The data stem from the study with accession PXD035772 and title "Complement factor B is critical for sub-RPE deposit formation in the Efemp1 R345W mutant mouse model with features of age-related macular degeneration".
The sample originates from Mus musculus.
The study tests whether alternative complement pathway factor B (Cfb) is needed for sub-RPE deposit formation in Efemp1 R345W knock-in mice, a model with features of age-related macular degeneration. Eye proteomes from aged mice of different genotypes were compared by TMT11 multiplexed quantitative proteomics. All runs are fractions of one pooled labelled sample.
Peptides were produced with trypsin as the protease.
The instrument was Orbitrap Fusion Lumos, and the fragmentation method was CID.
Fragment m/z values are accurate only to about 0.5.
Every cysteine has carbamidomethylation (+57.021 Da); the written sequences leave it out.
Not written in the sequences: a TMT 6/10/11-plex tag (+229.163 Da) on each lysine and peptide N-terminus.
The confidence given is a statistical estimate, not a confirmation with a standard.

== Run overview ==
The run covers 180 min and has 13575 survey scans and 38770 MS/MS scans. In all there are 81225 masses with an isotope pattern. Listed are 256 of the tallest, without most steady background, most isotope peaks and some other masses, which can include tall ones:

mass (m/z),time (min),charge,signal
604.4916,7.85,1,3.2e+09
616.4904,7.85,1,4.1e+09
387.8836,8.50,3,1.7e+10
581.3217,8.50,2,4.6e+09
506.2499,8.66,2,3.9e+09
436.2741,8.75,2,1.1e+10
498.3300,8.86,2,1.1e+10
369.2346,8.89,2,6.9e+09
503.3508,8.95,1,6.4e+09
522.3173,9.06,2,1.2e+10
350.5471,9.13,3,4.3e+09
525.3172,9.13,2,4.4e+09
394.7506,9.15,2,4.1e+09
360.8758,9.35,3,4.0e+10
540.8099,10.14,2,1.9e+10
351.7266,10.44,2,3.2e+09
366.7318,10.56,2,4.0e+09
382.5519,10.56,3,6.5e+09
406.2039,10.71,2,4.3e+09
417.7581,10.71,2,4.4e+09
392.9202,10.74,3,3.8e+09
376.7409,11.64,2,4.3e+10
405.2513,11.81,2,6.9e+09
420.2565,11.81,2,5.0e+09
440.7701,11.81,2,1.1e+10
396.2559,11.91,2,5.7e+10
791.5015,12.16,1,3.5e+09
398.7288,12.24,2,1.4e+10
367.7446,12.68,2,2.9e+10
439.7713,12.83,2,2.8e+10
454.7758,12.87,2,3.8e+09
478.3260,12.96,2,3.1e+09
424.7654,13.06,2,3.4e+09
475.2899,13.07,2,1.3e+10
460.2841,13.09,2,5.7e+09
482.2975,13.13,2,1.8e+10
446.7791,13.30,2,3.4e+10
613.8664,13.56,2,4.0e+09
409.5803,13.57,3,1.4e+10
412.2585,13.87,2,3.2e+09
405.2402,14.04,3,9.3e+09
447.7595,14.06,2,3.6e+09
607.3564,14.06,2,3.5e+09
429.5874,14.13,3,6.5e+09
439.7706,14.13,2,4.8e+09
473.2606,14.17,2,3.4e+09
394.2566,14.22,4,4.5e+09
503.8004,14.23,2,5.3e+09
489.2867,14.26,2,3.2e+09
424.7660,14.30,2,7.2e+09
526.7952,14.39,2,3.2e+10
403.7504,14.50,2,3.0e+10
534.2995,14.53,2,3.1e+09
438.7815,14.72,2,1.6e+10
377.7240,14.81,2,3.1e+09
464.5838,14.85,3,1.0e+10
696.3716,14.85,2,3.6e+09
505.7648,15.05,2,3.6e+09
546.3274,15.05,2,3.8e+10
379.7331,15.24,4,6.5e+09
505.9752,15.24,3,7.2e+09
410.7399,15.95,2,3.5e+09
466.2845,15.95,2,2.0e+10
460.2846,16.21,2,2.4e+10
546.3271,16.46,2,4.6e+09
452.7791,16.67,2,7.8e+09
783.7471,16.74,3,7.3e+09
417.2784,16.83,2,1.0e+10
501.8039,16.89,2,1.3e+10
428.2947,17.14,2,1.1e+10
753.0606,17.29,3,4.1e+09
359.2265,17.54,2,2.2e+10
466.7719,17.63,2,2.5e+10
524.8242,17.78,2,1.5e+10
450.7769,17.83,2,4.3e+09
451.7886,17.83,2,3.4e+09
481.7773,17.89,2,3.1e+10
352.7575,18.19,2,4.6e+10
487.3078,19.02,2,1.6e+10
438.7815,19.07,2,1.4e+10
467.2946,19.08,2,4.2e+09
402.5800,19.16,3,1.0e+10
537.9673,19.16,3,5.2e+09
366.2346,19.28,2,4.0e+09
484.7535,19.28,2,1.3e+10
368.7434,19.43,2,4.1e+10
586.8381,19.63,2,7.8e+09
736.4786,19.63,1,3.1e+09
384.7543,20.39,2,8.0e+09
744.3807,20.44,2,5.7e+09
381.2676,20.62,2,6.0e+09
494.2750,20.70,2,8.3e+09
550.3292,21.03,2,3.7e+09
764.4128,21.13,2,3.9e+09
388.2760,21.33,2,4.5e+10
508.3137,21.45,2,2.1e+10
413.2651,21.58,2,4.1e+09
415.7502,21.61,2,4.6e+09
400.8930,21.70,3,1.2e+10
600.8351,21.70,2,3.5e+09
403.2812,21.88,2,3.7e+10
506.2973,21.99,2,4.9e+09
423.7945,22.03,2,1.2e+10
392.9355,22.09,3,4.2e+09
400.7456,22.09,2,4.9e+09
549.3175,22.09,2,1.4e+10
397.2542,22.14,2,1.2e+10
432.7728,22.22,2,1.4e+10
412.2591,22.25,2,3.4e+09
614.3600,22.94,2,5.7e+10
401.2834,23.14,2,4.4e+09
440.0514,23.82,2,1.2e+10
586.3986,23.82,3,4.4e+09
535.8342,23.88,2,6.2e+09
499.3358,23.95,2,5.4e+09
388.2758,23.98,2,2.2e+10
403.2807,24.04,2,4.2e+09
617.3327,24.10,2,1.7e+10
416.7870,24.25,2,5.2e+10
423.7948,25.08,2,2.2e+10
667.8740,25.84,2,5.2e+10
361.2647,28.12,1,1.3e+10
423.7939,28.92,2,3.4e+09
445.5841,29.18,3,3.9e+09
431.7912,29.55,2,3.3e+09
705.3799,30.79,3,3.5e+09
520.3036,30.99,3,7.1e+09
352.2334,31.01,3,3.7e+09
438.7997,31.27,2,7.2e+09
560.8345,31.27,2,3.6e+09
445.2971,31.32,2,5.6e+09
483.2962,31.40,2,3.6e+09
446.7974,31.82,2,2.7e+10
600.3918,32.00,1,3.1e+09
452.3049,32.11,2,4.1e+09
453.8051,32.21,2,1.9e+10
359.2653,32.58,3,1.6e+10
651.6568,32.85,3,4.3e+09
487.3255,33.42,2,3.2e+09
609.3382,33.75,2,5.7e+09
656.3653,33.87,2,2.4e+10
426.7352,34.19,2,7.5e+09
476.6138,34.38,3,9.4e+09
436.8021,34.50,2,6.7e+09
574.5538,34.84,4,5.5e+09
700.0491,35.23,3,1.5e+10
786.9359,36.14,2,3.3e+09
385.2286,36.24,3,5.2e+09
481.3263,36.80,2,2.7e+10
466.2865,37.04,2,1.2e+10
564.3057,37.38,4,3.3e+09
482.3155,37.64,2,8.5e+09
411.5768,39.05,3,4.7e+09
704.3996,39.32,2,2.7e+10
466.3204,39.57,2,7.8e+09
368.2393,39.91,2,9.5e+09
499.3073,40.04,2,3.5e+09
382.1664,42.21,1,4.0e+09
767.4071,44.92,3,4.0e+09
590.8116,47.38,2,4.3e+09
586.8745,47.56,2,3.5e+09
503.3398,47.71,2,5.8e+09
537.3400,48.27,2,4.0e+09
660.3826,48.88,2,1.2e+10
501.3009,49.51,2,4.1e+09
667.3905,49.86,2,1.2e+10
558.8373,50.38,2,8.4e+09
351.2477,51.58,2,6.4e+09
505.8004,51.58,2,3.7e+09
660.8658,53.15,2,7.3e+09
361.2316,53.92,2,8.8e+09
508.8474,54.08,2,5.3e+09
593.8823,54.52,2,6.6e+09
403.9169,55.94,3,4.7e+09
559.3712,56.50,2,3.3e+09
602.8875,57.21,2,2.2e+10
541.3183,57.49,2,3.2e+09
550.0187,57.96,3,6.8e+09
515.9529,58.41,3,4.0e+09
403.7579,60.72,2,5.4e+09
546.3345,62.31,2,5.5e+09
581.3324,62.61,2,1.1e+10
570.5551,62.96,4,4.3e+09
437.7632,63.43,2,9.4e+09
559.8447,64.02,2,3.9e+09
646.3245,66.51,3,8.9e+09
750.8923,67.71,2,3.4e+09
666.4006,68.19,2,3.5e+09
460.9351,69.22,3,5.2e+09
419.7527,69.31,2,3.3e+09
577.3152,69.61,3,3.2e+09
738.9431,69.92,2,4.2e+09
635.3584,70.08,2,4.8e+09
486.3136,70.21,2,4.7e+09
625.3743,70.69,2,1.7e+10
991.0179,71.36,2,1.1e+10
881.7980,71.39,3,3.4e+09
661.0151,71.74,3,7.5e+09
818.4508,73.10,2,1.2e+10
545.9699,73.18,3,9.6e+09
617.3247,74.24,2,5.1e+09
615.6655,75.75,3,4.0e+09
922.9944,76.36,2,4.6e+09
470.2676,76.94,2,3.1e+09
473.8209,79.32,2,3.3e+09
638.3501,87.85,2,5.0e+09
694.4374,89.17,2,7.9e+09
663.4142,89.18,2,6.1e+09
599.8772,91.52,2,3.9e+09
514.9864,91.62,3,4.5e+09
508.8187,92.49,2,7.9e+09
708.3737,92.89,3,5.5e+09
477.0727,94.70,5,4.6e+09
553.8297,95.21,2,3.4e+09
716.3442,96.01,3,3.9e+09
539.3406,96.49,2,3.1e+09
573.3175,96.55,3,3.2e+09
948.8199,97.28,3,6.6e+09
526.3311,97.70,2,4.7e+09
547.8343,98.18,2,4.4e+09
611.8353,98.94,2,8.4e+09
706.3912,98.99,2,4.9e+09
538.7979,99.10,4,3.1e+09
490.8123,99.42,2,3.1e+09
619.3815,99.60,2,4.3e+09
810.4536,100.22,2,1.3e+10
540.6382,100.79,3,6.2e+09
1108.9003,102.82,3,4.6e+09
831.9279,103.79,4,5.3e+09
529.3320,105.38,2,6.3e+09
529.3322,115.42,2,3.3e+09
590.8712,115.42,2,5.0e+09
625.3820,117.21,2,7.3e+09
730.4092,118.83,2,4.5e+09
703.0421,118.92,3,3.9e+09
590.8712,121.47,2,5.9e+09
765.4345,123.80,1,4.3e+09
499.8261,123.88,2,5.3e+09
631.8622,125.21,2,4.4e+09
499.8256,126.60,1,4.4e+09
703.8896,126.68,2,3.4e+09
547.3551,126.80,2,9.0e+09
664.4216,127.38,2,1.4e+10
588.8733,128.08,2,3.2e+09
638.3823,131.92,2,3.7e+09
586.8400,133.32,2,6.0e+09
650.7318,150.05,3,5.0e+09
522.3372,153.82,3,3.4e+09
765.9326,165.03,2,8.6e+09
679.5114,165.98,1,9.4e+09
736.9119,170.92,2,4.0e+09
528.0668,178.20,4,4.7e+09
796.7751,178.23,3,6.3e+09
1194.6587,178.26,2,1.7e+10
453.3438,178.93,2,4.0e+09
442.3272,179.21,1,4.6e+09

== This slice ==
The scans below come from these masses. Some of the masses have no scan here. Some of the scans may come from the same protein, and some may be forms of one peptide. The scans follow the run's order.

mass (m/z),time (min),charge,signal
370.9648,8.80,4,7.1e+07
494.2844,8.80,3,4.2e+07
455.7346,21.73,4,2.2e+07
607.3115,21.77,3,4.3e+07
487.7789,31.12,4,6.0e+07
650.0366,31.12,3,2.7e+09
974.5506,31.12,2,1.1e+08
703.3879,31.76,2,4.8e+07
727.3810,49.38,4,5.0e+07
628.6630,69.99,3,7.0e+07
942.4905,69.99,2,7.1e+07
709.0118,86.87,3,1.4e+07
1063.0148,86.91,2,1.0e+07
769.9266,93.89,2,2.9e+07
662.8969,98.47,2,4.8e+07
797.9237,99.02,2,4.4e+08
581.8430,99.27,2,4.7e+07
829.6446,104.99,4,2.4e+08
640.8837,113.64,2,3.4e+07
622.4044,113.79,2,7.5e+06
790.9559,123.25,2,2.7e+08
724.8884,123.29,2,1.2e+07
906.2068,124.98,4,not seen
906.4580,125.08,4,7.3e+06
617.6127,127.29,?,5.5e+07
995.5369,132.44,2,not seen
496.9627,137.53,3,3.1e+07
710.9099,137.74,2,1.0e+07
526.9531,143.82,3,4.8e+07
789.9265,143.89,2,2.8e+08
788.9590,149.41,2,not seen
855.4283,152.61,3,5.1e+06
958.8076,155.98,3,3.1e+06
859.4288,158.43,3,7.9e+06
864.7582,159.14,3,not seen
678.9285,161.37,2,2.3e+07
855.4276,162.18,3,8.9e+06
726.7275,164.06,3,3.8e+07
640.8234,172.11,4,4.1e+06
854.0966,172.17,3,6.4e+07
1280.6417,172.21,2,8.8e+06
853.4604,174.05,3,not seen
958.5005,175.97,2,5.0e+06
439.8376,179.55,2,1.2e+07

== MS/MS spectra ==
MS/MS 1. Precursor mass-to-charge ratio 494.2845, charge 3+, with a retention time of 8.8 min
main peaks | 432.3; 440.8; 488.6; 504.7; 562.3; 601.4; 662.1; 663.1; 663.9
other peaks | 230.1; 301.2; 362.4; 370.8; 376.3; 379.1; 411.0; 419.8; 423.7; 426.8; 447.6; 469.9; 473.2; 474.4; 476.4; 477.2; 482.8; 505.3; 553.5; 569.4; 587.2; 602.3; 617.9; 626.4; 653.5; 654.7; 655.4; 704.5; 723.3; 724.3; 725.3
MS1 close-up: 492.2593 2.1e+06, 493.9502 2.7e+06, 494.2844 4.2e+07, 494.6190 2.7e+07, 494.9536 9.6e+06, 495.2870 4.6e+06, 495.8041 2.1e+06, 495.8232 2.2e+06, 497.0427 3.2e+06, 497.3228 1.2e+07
Identified fragments: y1 376.3, y3 601.4, y3 2+ 301.2, y5 2+ 447.6, y6 2+ 504.7, b2 473.2, b3 587.2, b4 724.3, b5 2+ 440.8, parent-H2O 3+ 488.6, y3 M+1 602.3
Putative peptide: NENHRPQK
Estimated confidence: 99%
Other possibilities: none found

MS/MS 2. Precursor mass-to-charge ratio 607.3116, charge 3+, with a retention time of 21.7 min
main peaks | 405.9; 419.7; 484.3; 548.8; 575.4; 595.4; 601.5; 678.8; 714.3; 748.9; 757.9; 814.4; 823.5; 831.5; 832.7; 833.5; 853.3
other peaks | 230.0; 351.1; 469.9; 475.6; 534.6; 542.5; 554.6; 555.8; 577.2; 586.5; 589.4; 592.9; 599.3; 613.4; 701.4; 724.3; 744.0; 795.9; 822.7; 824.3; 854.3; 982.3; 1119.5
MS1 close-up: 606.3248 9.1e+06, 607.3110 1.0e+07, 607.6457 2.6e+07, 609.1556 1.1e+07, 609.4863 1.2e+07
Identified fragments: y5 595.4, y6 724.3, y7 853.3, y8 982.3, y9 1119.5, b2 701.4, b2 2+ 351.1, b3 2+ 419.7, b4 2+ 484.3, b5 2+ 548.8, b6 2+ 613.4, b7 2+ 678.8, b8 2+ 714.3, b9 2+ 757.9, b10 2+ 823.5, y5-H2O 577.2, b9-H2O 2+ 748.9, b10-H2O 2+ 814.4, parent-H2O 3+ 601.5, y7 M+1 854.3
Putative peptide: KNHEEEMASMR
Estimated confidence: 99%
Other possibilities: none found

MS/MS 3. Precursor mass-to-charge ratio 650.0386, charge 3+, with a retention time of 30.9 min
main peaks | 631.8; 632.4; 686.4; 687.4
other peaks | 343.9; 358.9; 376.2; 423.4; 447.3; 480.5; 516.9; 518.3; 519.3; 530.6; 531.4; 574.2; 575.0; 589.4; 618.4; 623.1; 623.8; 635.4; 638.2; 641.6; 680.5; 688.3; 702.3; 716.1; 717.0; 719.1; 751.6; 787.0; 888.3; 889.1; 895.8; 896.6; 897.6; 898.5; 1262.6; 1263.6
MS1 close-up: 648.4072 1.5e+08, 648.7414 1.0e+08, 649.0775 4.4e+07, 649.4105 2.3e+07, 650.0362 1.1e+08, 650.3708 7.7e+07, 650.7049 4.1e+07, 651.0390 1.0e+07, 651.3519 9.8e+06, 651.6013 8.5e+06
Identified fragments: y1 376.2, y2 447.3, y3 518.3, y4 589.4, y5 686.4, y5 2+ 343.9, b2 2+ 358.9, b3 2+ 423.4, b7 2+ 574.2, b8 1262.6, b8 2+ 631.8, b9 2+ 680.5, b11 2+ 751.6, b12 2+ 787.0, b8-H2O 2+ 623.1, y5 M+1 687.4
Putative peptide: KEEGGTSDPAAAK
Estimated confidence: 99%
Other possibilities: none found

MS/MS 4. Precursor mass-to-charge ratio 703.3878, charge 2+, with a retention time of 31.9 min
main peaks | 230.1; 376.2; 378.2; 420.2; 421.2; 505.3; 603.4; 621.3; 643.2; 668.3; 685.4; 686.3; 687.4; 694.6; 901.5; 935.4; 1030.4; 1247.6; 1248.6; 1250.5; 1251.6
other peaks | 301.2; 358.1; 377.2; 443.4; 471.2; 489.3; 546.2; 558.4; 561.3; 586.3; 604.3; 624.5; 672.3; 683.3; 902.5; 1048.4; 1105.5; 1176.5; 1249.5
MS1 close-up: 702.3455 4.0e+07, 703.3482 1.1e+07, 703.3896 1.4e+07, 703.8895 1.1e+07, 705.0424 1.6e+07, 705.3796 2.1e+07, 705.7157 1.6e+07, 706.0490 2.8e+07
Identified fragments: y1 376.2, y2 505.3, y6 935.4, y7 1048.4, y8 1105.5, b1 301.2, b2 358.1, b3 471.2, b4 558.4, b5 672.3, b7 901.5, b8 1030.4, a3 443.4, parent-H2O 2+ 694.6, b7 M+1 902.5
Putative peptide: AGLSNNDEK
Estimated confidence: 99%
Other possibilities: none found

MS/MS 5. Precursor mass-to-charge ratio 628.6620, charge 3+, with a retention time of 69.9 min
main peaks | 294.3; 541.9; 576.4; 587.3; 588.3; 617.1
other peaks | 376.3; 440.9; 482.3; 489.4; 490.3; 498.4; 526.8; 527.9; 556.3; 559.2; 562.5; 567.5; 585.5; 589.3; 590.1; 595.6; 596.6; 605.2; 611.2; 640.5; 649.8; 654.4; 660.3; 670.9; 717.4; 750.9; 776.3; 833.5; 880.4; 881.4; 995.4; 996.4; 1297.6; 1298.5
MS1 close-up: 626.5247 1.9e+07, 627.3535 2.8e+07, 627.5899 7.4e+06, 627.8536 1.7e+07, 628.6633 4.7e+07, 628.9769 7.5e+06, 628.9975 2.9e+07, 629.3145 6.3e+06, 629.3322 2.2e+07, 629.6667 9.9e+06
Identified fragments: y1 376.3, y2 490.3, y3 587.3, y3 2+ 294.3, b3 559.2, b4 660.3, b5 717.4, b6 880.4, b6 2+ 440.9, b7 995.4, b7 2+ 498.4, b8 2+ 541.9, b9 2+ 585.5, b10 1297.6, y10-H2O 2+ 654.4, b7-H2O 2+ 489.4, b9-H2O 2+ 576.4, b10-H2O 2+ 640.5, y3 M+1 588.3, b7 M+1 996.4
Putative peptide: DITTGYDSSQPNK
Estimated confidence: 99%
Other possibilities: none found

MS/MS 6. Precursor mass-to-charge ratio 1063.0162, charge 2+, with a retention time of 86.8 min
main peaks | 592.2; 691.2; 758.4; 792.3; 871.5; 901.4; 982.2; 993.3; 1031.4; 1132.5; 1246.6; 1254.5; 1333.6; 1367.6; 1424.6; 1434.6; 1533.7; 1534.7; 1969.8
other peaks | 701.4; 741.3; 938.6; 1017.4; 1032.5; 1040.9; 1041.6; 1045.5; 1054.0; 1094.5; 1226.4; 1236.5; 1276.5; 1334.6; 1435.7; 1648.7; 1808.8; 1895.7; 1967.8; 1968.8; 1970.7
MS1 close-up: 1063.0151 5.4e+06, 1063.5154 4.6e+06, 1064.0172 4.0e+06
Identified fragments: y6 701.4, y7 758.4, y8 871.5, y9 1031.4, y10 1132.5, y11 1246.6, y12 1333.6, y13 1434.6, y14 1533.7, y15 1648.7, y16 1808.8, b3 592.2, b4 691.2, b5 792.3, b7 993.3, b8 1094.5, b9 1254.5, b10 1367.6, b11 1424.6, y7-NH3 741.3, b9-H2O 1236.5, parent-H2O 2+ 1054.0, y9 M+1 1032.5, y12 M+1 1334.6, y13 M+1 1435.7, y14 M+1 1534.7
Putative peptide: SCDVTSNTCLGPSIQTR
Estimated confidence: 99%
Other possibilities: none found

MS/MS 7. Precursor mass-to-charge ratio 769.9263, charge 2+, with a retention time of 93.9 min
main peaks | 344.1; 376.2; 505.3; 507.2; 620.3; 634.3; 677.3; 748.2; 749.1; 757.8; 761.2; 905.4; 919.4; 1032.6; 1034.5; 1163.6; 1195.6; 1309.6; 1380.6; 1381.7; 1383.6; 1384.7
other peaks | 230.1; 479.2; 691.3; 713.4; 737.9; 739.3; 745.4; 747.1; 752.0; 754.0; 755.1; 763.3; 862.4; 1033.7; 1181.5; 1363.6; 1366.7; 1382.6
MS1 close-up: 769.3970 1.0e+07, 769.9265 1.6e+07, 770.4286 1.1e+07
Identified fragments: y1 376.2, y2 505.3, y3 634.3, y4 763.3, y5 862.4, y6 919.4, y7 1032.6, y8 1195.6, b1 344.1, b2 507.2, b3 620.3, b4 677.3, b6 905.4, b7 1034.5, b8 1163.6, y4-H2O 745.4, a2 479.2, parent-H2O 2+ 761.2, y7 M+1 1033.7
Putative peptide: NYLGVEEEK
Estimated confidence: 99%
Other possibilities: none found

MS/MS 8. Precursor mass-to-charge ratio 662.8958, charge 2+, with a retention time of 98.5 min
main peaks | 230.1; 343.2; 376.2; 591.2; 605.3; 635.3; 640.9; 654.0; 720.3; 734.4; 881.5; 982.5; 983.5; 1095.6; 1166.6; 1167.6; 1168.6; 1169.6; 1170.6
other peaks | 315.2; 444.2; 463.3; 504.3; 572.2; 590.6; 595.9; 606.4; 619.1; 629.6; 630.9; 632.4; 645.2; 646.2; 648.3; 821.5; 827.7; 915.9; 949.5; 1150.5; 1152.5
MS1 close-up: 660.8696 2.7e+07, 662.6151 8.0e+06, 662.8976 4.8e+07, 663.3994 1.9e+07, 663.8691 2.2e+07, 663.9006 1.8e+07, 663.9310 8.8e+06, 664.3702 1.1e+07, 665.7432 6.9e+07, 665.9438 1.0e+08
Identified fragments: y1 376.2, y2 504.3, y3 605.3, y4 734.4, y5 881.5, y6 982.5, b1 343.2, b2 444.2, b3 591.2, b4 720.3, b5 821.5, b6 949.5, a1 315.2, parent-H2O 2+ 654.0, y3 M+1 606.4, y6 M+1 983.5
Putative peptide: ITFETQK
Estimated confidence: 99%
Other possibilities: none found

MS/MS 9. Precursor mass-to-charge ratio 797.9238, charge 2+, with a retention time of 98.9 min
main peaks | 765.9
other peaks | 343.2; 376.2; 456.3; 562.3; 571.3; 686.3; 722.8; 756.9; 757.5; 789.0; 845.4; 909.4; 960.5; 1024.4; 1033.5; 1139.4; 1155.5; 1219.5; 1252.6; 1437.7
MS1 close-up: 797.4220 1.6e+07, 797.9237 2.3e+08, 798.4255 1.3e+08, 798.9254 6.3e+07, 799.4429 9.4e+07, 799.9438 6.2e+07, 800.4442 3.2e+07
Identified fragments: y1 376.2, y3 562.3, y6 909.4, y7 1024.4, y9 1252.6, b1 343.2, b2 456.3, b3 571.3, b4 686.3, b5 757.5, b7 1033.5, b9 1219.5, parent-H2O 2+ 789.0
Putative peptide: LLDDAM(ox)EADK
Estimated confidence: 99%
Other possibilities: none found

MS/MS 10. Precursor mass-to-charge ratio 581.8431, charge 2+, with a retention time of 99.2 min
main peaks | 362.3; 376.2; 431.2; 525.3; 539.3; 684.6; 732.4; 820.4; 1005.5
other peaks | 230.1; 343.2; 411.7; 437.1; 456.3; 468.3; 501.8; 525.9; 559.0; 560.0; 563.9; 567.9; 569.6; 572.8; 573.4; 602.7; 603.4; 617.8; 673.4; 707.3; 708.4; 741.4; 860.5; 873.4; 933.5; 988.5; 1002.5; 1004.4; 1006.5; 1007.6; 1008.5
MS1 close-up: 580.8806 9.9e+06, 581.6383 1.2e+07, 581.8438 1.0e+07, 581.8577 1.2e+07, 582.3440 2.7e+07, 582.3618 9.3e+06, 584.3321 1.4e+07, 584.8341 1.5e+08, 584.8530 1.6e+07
Identified fragments: y3 431.2, y5 707.3, y6 820.4, b1 343.2, b2 456.3, b3 603.4, b4 732.4, b5 860.5, b6 988.5, parent-H2O 2+ 572.8
Putative peptide: LIFEQQR
Estimated confidence: 99%
Other possibilities: none found

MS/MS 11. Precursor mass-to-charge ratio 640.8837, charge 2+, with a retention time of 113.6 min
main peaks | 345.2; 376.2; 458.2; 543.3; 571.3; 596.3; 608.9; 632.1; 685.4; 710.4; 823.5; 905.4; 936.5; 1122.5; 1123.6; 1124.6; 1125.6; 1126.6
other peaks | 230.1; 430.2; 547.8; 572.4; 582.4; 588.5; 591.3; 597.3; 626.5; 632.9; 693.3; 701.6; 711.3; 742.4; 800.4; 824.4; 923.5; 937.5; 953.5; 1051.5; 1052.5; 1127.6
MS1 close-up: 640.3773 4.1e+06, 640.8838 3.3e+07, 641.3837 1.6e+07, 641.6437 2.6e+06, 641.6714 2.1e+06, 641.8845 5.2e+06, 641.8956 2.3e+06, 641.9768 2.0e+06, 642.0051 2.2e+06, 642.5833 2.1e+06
Identified fragments: y1 376.2, y3 596.3, y4 710.4, y5 823.5, y6 936.5, b1 345.2, b2 458.2, b3 571.3, b4 685.4, b5 742.4, b6 905.4, y4-NH3 693.3, a2 430.2, a3 543.3, parent-H2O 2+ 632.1, b3 M+1 572.4, y3 M+1 597.3, y4 M+1 711.3, y5 M+1 824.4, y6 M+1 937.5
Putative peptide: DLLNGYK
Estimated confidence: 99%
Other possibilities: none found

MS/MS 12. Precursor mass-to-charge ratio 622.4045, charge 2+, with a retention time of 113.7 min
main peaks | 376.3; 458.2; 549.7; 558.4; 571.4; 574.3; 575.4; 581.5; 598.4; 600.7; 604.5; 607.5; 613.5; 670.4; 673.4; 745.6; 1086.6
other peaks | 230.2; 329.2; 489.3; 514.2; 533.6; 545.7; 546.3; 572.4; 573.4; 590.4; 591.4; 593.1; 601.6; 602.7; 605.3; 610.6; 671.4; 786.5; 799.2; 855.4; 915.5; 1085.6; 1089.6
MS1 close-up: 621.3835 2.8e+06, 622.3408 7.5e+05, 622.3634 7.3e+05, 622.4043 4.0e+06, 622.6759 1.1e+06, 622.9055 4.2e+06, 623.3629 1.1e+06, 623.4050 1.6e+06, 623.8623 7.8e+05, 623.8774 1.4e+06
Identified fragments: y1 376.3, y3 574.3, y4 673.4, y5 786.5, y6 915.5, b1 329.2, b2 458.2, b3 571.4, b4 670.4, parent-H2O 2+ 613.5, b3 M+1 572.4, y3 M+1 575.4, b4 M+1 671.4
Putative peptide: VELVPTK
Estimated confidence: 95%
Other possibilities: none found

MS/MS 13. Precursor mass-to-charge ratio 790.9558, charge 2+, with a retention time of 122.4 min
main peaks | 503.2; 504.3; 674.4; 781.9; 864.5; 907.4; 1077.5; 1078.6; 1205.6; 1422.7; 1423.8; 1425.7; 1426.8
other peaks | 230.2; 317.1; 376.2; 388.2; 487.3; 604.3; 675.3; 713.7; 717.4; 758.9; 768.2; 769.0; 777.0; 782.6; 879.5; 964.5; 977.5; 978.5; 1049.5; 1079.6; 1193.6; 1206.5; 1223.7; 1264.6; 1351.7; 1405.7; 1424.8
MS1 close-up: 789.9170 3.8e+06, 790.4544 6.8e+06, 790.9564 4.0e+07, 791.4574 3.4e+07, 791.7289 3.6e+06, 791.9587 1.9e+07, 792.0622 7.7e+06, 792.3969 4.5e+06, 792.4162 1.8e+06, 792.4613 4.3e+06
Identified fragments: y1 376.2, y4 674.4, y5 864.5, y6 977.5, y7 1078.6, y8 1193.6, y9 1264.6, b1 317.1, b2 388.2, b3 503.2, b4 604.3, b5 717.4, b6 907.4, b7 964.5, b8 1077.5, b9 1205.6, y2-NH3 487.3, a8 1049.5, parent-H2O 2+ 781.9, parent-NH3 2+ 782.6, y4 M+1 675.3, y6 M+1 978.5, y7 M+1 1079.6, b9 M+1 1206.5
Putative peptide: SADTLW(kyn)GIQK
Estimated confidence: 90%
Other possibilities: none found

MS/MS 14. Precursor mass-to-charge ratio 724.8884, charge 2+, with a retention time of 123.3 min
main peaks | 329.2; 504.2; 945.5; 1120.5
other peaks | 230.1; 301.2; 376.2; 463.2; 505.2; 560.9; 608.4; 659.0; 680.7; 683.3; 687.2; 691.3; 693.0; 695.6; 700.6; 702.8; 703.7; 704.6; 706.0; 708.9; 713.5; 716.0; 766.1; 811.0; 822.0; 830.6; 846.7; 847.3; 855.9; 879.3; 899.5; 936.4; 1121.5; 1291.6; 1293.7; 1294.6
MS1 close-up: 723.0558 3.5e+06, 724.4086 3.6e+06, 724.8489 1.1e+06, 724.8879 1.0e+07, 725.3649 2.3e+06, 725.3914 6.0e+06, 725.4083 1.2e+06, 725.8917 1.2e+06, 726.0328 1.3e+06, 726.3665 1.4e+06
Identified fragments: y4 504.2, y7 879.3, y8 936.4, y10 1120.5, y10 2+ 560.9, b1 329.2, b5 683.3, b6 830.6, b7 945.5, a1 301.2, parent-H2O 2+ 716.0, y4 M+1 505.2, y10 M+1 1121.5
Putative peptide: VPSGLFDTNNR
Estimated confidence: 99%
Other possibilities: none found

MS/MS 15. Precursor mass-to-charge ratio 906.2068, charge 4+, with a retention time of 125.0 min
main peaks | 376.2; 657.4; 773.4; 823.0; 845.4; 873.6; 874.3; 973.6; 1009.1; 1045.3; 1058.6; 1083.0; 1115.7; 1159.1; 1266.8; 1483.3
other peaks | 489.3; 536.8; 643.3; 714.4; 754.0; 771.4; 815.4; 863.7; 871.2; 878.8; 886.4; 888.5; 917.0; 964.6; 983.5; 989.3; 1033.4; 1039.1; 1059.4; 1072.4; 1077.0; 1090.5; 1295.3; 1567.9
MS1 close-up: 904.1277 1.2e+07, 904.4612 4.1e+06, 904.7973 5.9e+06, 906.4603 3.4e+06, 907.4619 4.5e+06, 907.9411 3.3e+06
Identified fragments: y1 376.2, y2 489.3, y4 657.4, y5 714.4, y6 771.4, y7 886.4, y8 1033.4, y9 1090.5, y13 2+ 754.0, y18 2+ 989.3, y19 2+ 1039.1, b8 1072.4, b8 2+ 536.8, b14 2+ 823.0, b15 2+ 873.6, b16 2+ 917.0, b17 2+ 973.6, b18 2+ 1009.1, b19 2+ 1058.6, b20 2+ 1115.7, b21 2+ 1159.1, b23 2+ 1266.8, b24 2+ 1295.3, b28 2+ 1483.3, b17-H2O 2+ 964.6, b13 2+ or a6 773.4
Putative peptide: DGENVGRDPSTSTVTSLAVNSSQGM(ox)DGGPAIK
Estimated confidence: 99%
Other possibilities: none found

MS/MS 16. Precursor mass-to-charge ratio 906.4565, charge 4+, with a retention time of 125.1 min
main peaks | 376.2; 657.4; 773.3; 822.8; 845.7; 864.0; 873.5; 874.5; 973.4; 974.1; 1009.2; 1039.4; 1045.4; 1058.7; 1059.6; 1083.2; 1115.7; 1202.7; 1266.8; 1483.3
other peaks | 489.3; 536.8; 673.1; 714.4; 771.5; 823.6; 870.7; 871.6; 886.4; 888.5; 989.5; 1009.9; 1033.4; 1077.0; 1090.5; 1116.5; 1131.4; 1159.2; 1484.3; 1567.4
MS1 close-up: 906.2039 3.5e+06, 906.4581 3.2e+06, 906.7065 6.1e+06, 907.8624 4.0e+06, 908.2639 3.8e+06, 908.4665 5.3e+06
Identified fragments: y1 376.2, y2 489.3, y4 657.4, y5 714.4, y6 771.5, y7 886.4, y8 1033.4, y9 1090.5, y18 2+ 989.5, y19 2+ 1039.4, b8 2+ 536.8, b14 2+ 822.8, b15 2+ 873.5, b17 2+ 973.4, b18 2+ 1009.2, b19 2+ 1058.7, b20 2+ 1115.7, b21 2+ 1159.2, b22 2+ 1202.7, b28 2+ 1483.3, b30 2+ 1567.4, b13 2+ or a6 773.3, b23 2+ or y24-H2O 2+ 1266.8
Putative peptide: DGENVGRDPSTSTVTSLAVNSSQGM(ox)DGGPAIK at M+1
Estimated confidence: 98%
Other possibilities: none found

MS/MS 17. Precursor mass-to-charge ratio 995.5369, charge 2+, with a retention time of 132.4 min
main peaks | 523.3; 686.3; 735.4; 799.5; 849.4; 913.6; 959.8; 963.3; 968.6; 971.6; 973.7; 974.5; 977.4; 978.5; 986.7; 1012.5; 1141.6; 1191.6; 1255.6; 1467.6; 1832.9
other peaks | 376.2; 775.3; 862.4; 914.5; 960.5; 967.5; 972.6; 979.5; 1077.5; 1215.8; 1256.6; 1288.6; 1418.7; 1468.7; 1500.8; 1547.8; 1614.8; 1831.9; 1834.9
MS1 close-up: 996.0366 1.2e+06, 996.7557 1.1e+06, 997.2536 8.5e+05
Identified fragments: y1 376.2, y2 523.3, y4 735.4, y5 849.4, y6 978.5, y7 1077.5, y8 1191.6, y10 1418.7, y11 1547.8, b4 686.3, b5 799.5, b6 913.6, b7 1012.5, b8 1141.6, b9 1255.6, b11 1467.6, b12 1614.8, y6-H2O 960.5, parent-H2O 2+ 986.7, b6 M+1 914.5, y6 M+1 979.5, b9 M+1 1256.6, b11 M+1 1468.7
Putative peptide: NVENINVENPDFK
Estimated confidence: 99%
Other possibilities: none found

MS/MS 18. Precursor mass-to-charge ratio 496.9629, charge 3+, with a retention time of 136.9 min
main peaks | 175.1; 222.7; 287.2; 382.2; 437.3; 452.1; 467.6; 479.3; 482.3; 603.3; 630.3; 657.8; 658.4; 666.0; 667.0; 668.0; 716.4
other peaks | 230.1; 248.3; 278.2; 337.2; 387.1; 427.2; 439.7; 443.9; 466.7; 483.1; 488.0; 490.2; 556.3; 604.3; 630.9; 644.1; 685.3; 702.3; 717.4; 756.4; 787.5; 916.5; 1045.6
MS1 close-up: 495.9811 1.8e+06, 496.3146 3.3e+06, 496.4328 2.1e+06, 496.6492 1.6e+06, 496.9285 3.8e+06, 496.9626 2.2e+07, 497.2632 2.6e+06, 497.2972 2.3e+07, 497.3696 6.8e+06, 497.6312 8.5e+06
Identified fragments: y1 175.1, y3 2+ 222.7, y4 2+ 287.2, y5 702.3, y6 2+ 387.1, y7 2+ 443.9, b2 490.2, b3 603.3, b4 716.4, b5 787.5, b6 916.5, b7 1045.6, b9 2+ 657.8, y3-NH3 427.2, y4-NH3 556.3, y6-NH3 756.4, b3 M+1 604.3, b4 M+1 717.4
Putative peptide: PYILAEELRR
Estimated confidence: 99%
Other possibilities: none found

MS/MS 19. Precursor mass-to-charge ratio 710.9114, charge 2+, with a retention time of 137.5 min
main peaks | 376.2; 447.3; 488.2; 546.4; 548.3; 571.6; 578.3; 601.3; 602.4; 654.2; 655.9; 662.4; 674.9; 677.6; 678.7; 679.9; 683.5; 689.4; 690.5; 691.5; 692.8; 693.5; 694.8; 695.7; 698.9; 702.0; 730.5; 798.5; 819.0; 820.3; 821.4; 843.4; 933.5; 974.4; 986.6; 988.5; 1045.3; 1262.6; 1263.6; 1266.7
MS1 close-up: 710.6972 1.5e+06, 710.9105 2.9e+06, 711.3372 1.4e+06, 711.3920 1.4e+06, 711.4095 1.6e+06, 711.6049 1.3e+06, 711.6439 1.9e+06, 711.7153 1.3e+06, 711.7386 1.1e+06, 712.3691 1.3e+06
Identified fragments: y1 376.2, y2 447.3, y3 578.3, y4 691.5, y5 820.3, y6 933.5, b2 488.2, b3 601.3, b4 730.5, b5 843.4, b6 974.4, parent-H2O 2+ 702.0, y5 M+1 821.4
Putative peptide: EELELMAK
Estimated confidence: 99%
Other possibilities: none found

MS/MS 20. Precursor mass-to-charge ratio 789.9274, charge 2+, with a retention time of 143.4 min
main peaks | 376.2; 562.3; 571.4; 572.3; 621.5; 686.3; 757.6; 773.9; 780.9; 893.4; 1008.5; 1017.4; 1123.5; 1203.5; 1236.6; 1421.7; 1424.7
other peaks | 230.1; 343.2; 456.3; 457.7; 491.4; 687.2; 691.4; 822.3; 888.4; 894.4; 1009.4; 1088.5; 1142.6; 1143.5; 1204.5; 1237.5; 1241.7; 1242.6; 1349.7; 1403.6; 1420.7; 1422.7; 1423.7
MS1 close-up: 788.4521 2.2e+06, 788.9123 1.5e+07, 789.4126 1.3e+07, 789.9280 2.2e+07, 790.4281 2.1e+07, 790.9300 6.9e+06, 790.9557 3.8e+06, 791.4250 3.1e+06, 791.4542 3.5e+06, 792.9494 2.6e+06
Compared with scan 9, this peptide measures about 15.99 Da lighter. The peaks in common include scan 9's b1, b2, b3, b4, y1 and y3. Moved by the same mass: scan 9's b7 to 1017.4, b9 to 1203.5, y6 to 893.4, y7 to 1008.5, y9 to 1236.6.
Identified fragments: y1 376.2, y2 491.4, y3 562.3, y4 691.4, y5 822.3, y6 893.4, y7 1008.5, y8 1123.5, y9 1236.6, b1 343.2, b2 456.3, b3 571.4, b4 686.3, b6 888.4, b7 1017.4, b8 1088.5, b9 1203.5, parent-H2O 2+ 780.9, b3 M+1 572.3, b4 M+1 687.2, y6 M+1 894.4, y7 M+1 1009.4, b9 M+1 1204.5, y9 M+1 1237.5
Putative peptide: LLDDAMEADK
Estimated confidence: 99%
Other possibilities: none found

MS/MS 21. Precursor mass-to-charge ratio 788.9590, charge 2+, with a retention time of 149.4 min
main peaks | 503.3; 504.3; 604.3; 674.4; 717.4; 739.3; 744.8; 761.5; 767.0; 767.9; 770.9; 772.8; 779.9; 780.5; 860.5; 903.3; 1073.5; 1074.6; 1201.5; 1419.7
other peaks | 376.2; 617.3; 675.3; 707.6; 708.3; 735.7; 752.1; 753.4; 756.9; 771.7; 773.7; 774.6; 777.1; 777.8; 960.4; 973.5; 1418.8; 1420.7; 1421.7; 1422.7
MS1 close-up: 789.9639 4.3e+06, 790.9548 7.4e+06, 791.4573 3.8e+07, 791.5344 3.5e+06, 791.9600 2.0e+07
Against scan 13, the neutral mass is about 3.99 Da lighter. Shared peaks include that scan's b3, b4, b5, y1 and y4. Shifted by that mass: that scan's b6 to 903.3, b7 to 960.4, b8 to 1073.5, b9 to 1201.5, y5 to 860.5.
Identified fragments: y1 376.2, y2 504.3, y3 617.3, y4 674.4, y5 860.5, y6 973.5, y7 1074.6, b3 503.3, b4 604.3, b5 717.4, b6 903.3, b7 960.4, b8 1073.5, b9 1201.5, parent-H2O 2+ 779.9, y4 M+1 675.3
Putative peptide: SADTLWGIQK
Estimated confidence: 99%
Other possibilities: none found

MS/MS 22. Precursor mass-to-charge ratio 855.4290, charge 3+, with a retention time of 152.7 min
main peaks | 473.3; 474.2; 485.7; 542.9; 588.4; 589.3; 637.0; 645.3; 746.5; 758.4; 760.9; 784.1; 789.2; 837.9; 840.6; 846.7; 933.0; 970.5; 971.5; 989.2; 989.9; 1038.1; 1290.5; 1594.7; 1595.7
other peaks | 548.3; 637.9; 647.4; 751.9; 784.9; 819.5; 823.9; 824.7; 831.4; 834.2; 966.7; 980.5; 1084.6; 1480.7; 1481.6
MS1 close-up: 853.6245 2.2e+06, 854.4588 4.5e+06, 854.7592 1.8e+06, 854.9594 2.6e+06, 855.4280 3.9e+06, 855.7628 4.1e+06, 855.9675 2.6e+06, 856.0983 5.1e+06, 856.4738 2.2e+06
Identified fragments: y2 473.3, y3 588.4, y5 758.4, y7 970.5, y7 2+ 485.7, y8 1084.6, y8 2+ 542.9, y13 2+ 823.9, b4 645.3, b6 831.4, b11 1290.5, b12 1480.7, b13 1594.7, b14 2+ 846.7, b17 2+ 989.2, b11-H2O 2+ 637.0, y2 M+1 474.2, y7 M+1 971.5, b12 M+1 1481.6
Putative peptide: CVGVGESDGSIW(kyn)NPDGIDPK
Estimated confidence: 90%
Other possibilities: none found

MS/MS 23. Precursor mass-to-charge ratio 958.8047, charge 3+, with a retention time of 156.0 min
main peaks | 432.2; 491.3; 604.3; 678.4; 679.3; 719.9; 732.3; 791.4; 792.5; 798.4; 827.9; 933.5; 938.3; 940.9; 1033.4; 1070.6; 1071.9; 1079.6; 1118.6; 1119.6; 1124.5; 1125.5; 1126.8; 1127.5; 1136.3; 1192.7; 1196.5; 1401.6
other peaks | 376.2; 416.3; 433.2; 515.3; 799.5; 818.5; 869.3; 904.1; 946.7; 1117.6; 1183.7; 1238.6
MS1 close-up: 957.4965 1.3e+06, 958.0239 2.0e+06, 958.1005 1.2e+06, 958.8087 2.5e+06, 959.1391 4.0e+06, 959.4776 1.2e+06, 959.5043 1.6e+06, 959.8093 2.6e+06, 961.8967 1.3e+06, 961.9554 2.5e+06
Identified fragments: y1 376.2, y2 491.3, y3 604.3, y5 818.5, y6 933.5, y18 2+ 1071.9, b2 416.3, b5 732.3, b8 1033.4, b9 1196.5, b12 2+ 719.9, b14 2+ 827.9, b19 2+ 1079.6, b20 2+ 1136.3, b21 2+ 1192.7, b19-H2O 2+ 1070.6, b21-H2O 2+ 1183.7, b15-H2O 2+ or b7-NH3 869.3
Putative peptide: VSSDNPGM(ox)YGNADTTSVDTLIDK
Estimated confidence: 90%
Other possibilities: none found

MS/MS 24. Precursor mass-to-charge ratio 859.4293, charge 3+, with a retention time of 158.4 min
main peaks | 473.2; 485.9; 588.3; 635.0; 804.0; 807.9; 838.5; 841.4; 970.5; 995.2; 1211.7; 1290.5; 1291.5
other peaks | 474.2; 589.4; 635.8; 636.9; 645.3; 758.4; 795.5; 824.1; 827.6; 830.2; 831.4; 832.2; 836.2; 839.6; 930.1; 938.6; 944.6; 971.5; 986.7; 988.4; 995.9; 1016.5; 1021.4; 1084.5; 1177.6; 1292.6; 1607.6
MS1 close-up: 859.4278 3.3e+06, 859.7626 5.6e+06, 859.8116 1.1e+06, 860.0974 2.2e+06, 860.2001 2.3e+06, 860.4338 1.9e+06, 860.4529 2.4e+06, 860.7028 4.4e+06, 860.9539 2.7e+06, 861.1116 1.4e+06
Compared with scan 22, this peptide measures about 12.00 Da heavier. The peaks in common include that scan's b6, b11, y2, y3, y5, y7, y7 2+ and y8. Moved by the same mass, divided by the ion's charge: that scan's b17 2+ to 995.2, y13 2+ to 830.2.
Identified fragments: y2 473.2, y3 588.3, y5 758.4, y7 970.5, y7 2+ 485.9, y8 1084.5, y13 2+ 830.2, y17 2+ 1016.5, b4 645.3, b6 831.4, b10 1177.6, b11 1290.5, b13 2+ 804.0, b16 2+ 938.6, b17 2+ 995.2, y2 M+1 474.2, y7 M+1 971.5, b11 M+1 1291.5
Putative peptide: CVGVGESDGSIW(ox)NPDGIDPK
Estimated confidence: 75%
Other possibilities: none found

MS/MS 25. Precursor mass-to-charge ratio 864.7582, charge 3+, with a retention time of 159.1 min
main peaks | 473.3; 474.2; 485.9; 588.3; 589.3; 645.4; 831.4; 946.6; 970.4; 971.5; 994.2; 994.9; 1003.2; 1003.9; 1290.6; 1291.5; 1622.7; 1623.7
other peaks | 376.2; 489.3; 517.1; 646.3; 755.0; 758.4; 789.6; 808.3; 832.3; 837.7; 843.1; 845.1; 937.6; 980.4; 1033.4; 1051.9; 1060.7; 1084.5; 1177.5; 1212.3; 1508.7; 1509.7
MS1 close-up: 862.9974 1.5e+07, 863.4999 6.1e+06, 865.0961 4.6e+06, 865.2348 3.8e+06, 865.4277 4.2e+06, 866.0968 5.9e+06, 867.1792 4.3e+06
Relative to scan 22, this peptide measures about 27.99 Da heavier. Recurring here: scan 22's b6, b11, y2, y3, y5, y7, y7 2+ and y8. Shifted by that mass, divided by the ion's charge: that scan's b12 to 1508.7, b13 to 1622.7, b17 2+ to 1003.2, y13 2+ to 837.7.
Identified fragments: y1 376.2, y2 473.3, y3 588.3, y5 758.4, y7 970.4, y7 2+ 485.9, y8 1084.5, y13 2+ 837.7, b2 489.3, b4 645.4, b6 831.4, b8 1033.4, b10 1177.5, b11 1290.6, b12 1508.7, b12 2+ 755.0, b13 1622.7, b16 2+ 946.6, b17 2+ 1003.2, b18 2+ 1060.7, b17-H2O 2+ 994.2, b16-H2O 2+ or y15-NH3 2+ 937.6, y2 M+1 474.2, b4 M+1 646.3, b6 M+1 832.3, y7 M+1 971.5, b11 M+1 1291.5, b12 M+1 1509.7
Putative peptide: CVGVGESDGSIW(diox)NPDGIDPK
Estimated confidence: 90%
Other possibilities: none found

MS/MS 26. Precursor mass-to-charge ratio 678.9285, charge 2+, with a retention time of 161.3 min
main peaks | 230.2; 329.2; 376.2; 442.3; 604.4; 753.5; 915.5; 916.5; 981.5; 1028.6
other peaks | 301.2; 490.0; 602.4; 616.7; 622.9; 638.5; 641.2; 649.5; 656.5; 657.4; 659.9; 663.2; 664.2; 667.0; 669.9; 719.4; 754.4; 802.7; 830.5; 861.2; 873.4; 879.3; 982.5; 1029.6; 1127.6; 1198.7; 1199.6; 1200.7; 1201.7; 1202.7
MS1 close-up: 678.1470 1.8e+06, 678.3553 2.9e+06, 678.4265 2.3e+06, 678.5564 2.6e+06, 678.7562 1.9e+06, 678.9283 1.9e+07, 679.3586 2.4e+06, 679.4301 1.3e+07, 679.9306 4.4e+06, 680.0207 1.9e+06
Identified fragments: y1 376.2, y3 604.4, y4 719.4, y6 915.5, y7 1028.6, b1 329.2, b2 442.3, b4 638.5, b5 753.5, b7 981.5, a1 301.2, parent-H2O 2+ 669.9, b5 M+1 754.4, y6 M+1 916.5, b7 M+1 982.5, y7 M+1 1029.6
Putative peptide: VLPVDLDK
Estimated confidence: 99%
Other possibilities: none found

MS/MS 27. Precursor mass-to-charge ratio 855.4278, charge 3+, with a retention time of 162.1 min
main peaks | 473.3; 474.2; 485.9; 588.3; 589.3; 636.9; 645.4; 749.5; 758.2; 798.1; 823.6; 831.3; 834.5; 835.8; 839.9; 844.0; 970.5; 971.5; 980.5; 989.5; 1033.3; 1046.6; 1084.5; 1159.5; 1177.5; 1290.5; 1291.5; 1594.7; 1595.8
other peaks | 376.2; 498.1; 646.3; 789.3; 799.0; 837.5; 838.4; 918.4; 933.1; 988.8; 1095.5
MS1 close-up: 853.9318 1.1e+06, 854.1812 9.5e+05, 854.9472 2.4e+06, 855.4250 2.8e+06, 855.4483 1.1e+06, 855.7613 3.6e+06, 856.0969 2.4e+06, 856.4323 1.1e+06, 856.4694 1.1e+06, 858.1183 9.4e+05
The same precursor as scan 22, but 9 min later. The peaks in common include that scan's b13, b17 2+, y2, y3, y7, y7 2+, y8 and y13 2+.
Identified fragments: y1 376.2, y2 473.3, y3 588.3, y7 970.5, y7 2+ 485.9, y8 1084.5, y13 2+ 823.6, b4 645.4, b6 831.3, b7 918.4, b8 1033.3, b10 1177.5, b11 1290.5, b13 1594.7, b13 2+ 798.1, b17 2+ 988.8, b18 2+ 1046.6, b10-H2O 1159.5, b11-H2O 2+ 636.9, b14-H2O 2+ 837.5, b13-H2O 2+ or b13-NH3 2+ 789.3, y2 M+1 474.2, b4 M+1 646.3, y7 M+1 971.5, b13 M+1 1595.8
Putative peptide: CVGVGESDGSIW(kyn)NPDGIDPK
Estimated confidence: 90%
Other possibilities: none found

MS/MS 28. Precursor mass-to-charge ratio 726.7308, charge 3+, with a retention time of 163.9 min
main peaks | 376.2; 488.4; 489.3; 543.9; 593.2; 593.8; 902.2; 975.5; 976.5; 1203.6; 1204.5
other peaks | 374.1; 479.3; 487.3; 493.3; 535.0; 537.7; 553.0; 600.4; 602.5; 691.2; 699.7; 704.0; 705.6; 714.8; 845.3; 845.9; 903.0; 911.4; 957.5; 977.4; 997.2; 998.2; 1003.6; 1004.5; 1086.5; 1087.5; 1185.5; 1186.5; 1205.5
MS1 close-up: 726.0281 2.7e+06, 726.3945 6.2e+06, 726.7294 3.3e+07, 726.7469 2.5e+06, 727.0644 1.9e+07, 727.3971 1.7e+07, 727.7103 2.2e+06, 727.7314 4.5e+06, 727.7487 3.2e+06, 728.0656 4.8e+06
Identified fragments: y1 376.2, y2 489.3, y6 975.5, y6 2+ 488.4, y7 2+ 537.7, b7 1003.6, b8 2+ 553.0, b9 1203.6, b13 2+ 845.9, b14 2+ 902.2, y6-H2O 957.5, b7-H2O 2+ 493.3, b8-H2O 1086.5, b8-H2O 2+ 543.9, b9-H2O 2+ 593.2, y3 or b9 2+ 602.5, y6 M+1 976.5, b8-H2O M+1 1087.5, b9 M+1 1204.5
Putative peptide: TAYSTSYTVPM(ox)ELLK
Estimated confidence: 90%
Other possibilities: none found

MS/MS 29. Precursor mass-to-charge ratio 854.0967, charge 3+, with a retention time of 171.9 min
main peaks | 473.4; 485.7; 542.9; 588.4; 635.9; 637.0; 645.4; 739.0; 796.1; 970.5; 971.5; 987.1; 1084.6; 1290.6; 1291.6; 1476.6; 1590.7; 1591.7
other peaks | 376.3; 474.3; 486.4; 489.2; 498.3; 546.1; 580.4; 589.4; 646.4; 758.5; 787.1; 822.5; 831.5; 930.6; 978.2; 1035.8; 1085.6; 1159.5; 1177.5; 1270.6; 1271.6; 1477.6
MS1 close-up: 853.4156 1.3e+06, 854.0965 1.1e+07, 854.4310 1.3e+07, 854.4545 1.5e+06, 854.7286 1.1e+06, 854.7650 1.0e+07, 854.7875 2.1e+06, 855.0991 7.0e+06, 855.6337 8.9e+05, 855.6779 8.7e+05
Compared with scan 27, this peptide measures about 3.99 Da lighter. Recurring here: scan 27's b10, b11, y1, y2, y3, y7, y7 2+ and y8. Moved by the same mass, divided by the ion's charge: that scan's b13 to 1590.7, b13 2+ to 796.1, b17 2+ to 987.1.
Identified fragments: y1 376.3, y2 473.4, y3 588.4, y5 758.5, y7 970.5, y7 2+ 485.7, y8 1084.6, y8 2+ 542.9, y9 1270.6, y9 2+ 635.9, b2 489.2, b4 645.4, b6 831.5, b10 1177.5, b11 1290.6, b12 1476.6, b12 2+ 739.0, b13 1590.7, b13 2+ 796.1, b16 2+ 930.6, b17 2+ 987.1, b10-H2O 1159.5, b10-H2O 2+ 580.4, b11-H2O 2+ 637.0, b13-H2O 2+ 787.1, b17-H2O 2+ 978.2, y2 M+1 474.3, b4 M+1 646.4, y7 M+1 971.5, y8 M+1 1085.6, y9 M+1 1271.6, b11 M+1 1291.6, b12 M+1 1477.6, b13 M+1 1591.7
Putative peptide: CVGVGESDGSIWNPDGIDPK
Estimated confidence: 99%
Other possibilities: none found

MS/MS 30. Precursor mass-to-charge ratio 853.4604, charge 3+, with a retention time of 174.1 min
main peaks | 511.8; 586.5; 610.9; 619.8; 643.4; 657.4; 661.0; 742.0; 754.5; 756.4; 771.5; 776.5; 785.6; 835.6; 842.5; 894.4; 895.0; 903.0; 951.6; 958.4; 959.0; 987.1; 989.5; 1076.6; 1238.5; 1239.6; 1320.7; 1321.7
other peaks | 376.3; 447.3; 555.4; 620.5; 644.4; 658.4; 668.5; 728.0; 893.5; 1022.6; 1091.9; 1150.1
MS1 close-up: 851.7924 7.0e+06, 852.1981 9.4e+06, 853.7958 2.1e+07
Identified fragments: y1 376.3, y3 586.5, y4 643.4, y5 771.5, y6 842.5, y7 989.5, y8 1076.6, y10 1320.7, y10 2+ 661.0, y15 2+ 951.6, b5 657.4, b6 756.4, b7 893.5, b7 2+ 447.3, b8 1022.6, b8 2+ 511.8, b9 2+ 555.4, b10 1238.5, b10 2+ 619.8, b11 2+ 668.5, b12 2+ 742.0, b13 2+ 785.6, b15 2+ 894.4, b16 2+ 958.4, b17 2+ 987.1, y5-NH3 754.5, b10-H2O 2+ 610.9, b13-H2O 2+ 776.5, y4 M+1 644.4, b5 M+1 658.4, b10 M+1 1239.6, y10 M+1 1321.7
Putative peptide: GAALDVHESEPFSFAQGPLK
Estimated confidence: 99%
Other possibilities: none found

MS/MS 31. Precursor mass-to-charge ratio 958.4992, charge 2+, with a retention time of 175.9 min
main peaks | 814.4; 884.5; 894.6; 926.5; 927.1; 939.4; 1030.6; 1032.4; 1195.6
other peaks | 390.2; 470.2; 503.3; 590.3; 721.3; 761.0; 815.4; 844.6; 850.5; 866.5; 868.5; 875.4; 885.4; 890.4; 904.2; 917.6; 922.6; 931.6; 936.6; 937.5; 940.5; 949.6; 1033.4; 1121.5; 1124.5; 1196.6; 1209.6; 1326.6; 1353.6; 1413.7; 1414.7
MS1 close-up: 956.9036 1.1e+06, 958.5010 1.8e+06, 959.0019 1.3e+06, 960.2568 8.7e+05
Identified fragments: y9 884.5, y12 1195.6, y13 1326.6, y14 1413.7, b1 390.2, b2 503.3, b3 590.3, b4 721.3, b6 917.6, b7 1032.4, y9-H2O 866.5, parent-H2O 2+ 949.6, y9 M+1 885.4, b7 M+1 1033.4, y12 M+1 1196.6, y14 M+1 1414.7
Putative peptide: CISMPVDISGLQGGPR
Estimated confidence: 90%
Other possibilities: none found

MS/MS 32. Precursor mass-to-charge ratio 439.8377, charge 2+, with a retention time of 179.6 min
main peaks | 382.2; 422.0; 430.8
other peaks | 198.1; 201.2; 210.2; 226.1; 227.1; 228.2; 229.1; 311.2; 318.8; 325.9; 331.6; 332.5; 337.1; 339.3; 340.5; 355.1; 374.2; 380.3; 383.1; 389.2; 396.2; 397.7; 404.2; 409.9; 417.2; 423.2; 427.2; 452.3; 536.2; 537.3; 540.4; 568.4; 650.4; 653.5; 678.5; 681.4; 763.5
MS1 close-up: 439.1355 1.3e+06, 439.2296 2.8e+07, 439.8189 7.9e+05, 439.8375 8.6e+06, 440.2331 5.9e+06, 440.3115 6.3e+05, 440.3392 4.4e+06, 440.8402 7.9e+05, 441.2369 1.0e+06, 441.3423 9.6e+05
Identified fragments: no ion series assigned
Putative peptide: no reliable match

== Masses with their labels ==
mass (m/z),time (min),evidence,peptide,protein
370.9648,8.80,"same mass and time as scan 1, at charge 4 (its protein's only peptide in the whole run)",NENHRPQK,Dpf3 (rests on one peptide)
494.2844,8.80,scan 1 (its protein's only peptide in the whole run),NENHRPQK,Dpf3 (rests on one peptide)
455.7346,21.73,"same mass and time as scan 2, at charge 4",KNHEEEMASMR,Krt14 (or a close relative)
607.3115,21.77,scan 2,KNHEEEMASMR,Krt14 (or a close relative)
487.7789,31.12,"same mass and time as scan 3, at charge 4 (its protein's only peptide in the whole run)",KEEGGTSDPAAAK,Cplx4 (rests on one peptide)
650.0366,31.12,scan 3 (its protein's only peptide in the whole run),KEEGGTSDPAAAK,Cplx4 (rests on one peptide)
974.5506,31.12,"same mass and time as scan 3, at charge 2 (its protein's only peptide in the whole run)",KEEGGTSDPAAAK,Cplx4 (rests on one peptide)
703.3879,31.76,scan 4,AGLSNNDEK,Rp1
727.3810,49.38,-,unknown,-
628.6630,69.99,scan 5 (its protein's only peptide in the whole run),DITTGYDSSQPNK,Pgm2l1 (rests on one peptide)
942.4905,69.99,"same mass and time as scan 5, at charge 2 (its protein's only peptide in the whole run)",DITTGYDSSQPNK,Pgm2l1 (rests on one peptide)
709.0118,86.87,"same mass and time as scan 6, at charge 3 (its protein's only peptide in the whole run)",SCDVTSNTCLGPSIQTR,Thbs2 (rests on one peptide)
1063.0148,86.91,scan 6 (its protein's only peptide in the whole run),SCDVTSNTCLGPSIQTR,Thbs2 (rests on one peptide)
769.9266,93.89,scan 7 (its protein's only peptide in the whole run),NYLGVEEEK,Slc39a10 (rests on one peptide)
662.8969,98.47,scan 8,ITFETQK,Ccpg1
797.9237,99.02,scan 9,LLDDAM(ox)EADK,Glod4
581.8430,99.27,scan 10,LIFEQQR,Ccpg1
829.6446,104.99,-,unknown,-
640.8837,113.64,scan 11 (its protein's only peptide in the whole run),DLLNGYK,Bbs2 (rests on one peptide)
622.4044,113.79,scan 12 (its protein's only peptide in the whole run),VELVPTK,Ptpn21 (rests on one peptide)
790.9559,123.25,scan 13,SADTLW(kyn)GIQK,Ldha
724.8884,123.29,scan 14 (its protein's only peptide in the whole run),VPSGLFDTNNR,Dennd4c (rests on one peptide)
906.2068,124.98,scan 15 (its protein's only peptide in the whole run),DGENVGRDPSTSTVTSLAVNSSQGM(ox)DGGPAIK,Zfyve9 (rests on one peptide)
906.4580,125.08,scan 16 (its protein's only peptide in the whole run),DGENVGRDPSTSTVTSLAVNSSQGM(ox)DGGPAIK at M+1,Zfyve9 (rests on one peptide)
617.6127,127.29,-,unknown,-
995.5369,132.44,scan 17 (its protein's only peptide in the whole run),NVENINVENPDFK,Sirt1 (rests on one peptide)
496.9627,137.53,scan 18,PYILAEELRR,Actn2
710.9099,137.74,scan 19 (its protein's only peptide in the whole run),EELELMAK,Pde4dip (rests on one peptide)
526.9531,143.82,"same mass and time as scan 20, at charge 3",LLDDAMEADK,Glod4
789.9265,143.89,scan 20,LLDDAMEADK,Glod4
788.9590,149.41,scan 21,SADTLWGIQK,Ldha
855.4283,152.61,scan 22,CVGVGESDGSIW(kyn)NPDGIDPK,Glud1
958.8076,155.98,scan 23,VSSDNPGM(ox)YGNADTTSVDTLIDK,Rp1
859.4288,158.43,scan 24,CVGVGESDGSIW(ox)NPDGIDPK (uncertain),"Glud1, if the peptide is right"
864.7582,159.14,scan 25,CVGVGESDGSIW(diox)NPDGIDPK,Glud1
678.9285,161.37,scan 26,VLPVDLDK,Rp1
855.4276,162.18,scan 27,CVGVGESDGSIW(kyn)NPDGIDPK,Glud1
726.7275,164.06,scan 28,TAYSTSYTVPM(ox)ELLK,Ctbp2
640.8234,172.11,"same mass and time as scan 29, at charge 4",CVGVGESDGSIWNPDGIDPK,Glud1
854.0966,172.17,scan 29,CVGVGESDGSIWNPDGIDPK,Glud1
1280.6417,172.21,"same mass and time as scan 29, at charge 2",CVGVGESDGSIWNPDGIDPK,Glud1
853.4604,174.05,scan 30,GAALDVHESEPFSFAQGPLK,Ctbp2 (or a close relative)
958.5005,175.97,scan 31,CISMPVDISGLQGGPR,Pnpla6
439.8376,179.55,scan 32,unknown,-

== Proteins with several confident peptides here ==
- Scans 4, 23 and 26: 3 peptides of Oxygen-regulated protein 1 (Rp1, P56716). These scans cover residues 111-118, 357-365 and 1720-1742 of its 2095 residues.
- Scans 8 and 10: 2 peptides of Cell cycle progression protein 1 (Ccpg1, Q640L3). These scans cover residues 293-299 and 437-443 of its 753 residues.
- Scans 28 and 30: 2 peptides of Isoform 2 of C-terminal-binding protein 2 (Ctbp2, P56546-2). These scans cover residues 480-494 and 835-854 of its 988 residues. 1 of the peptides could also come from a close relative.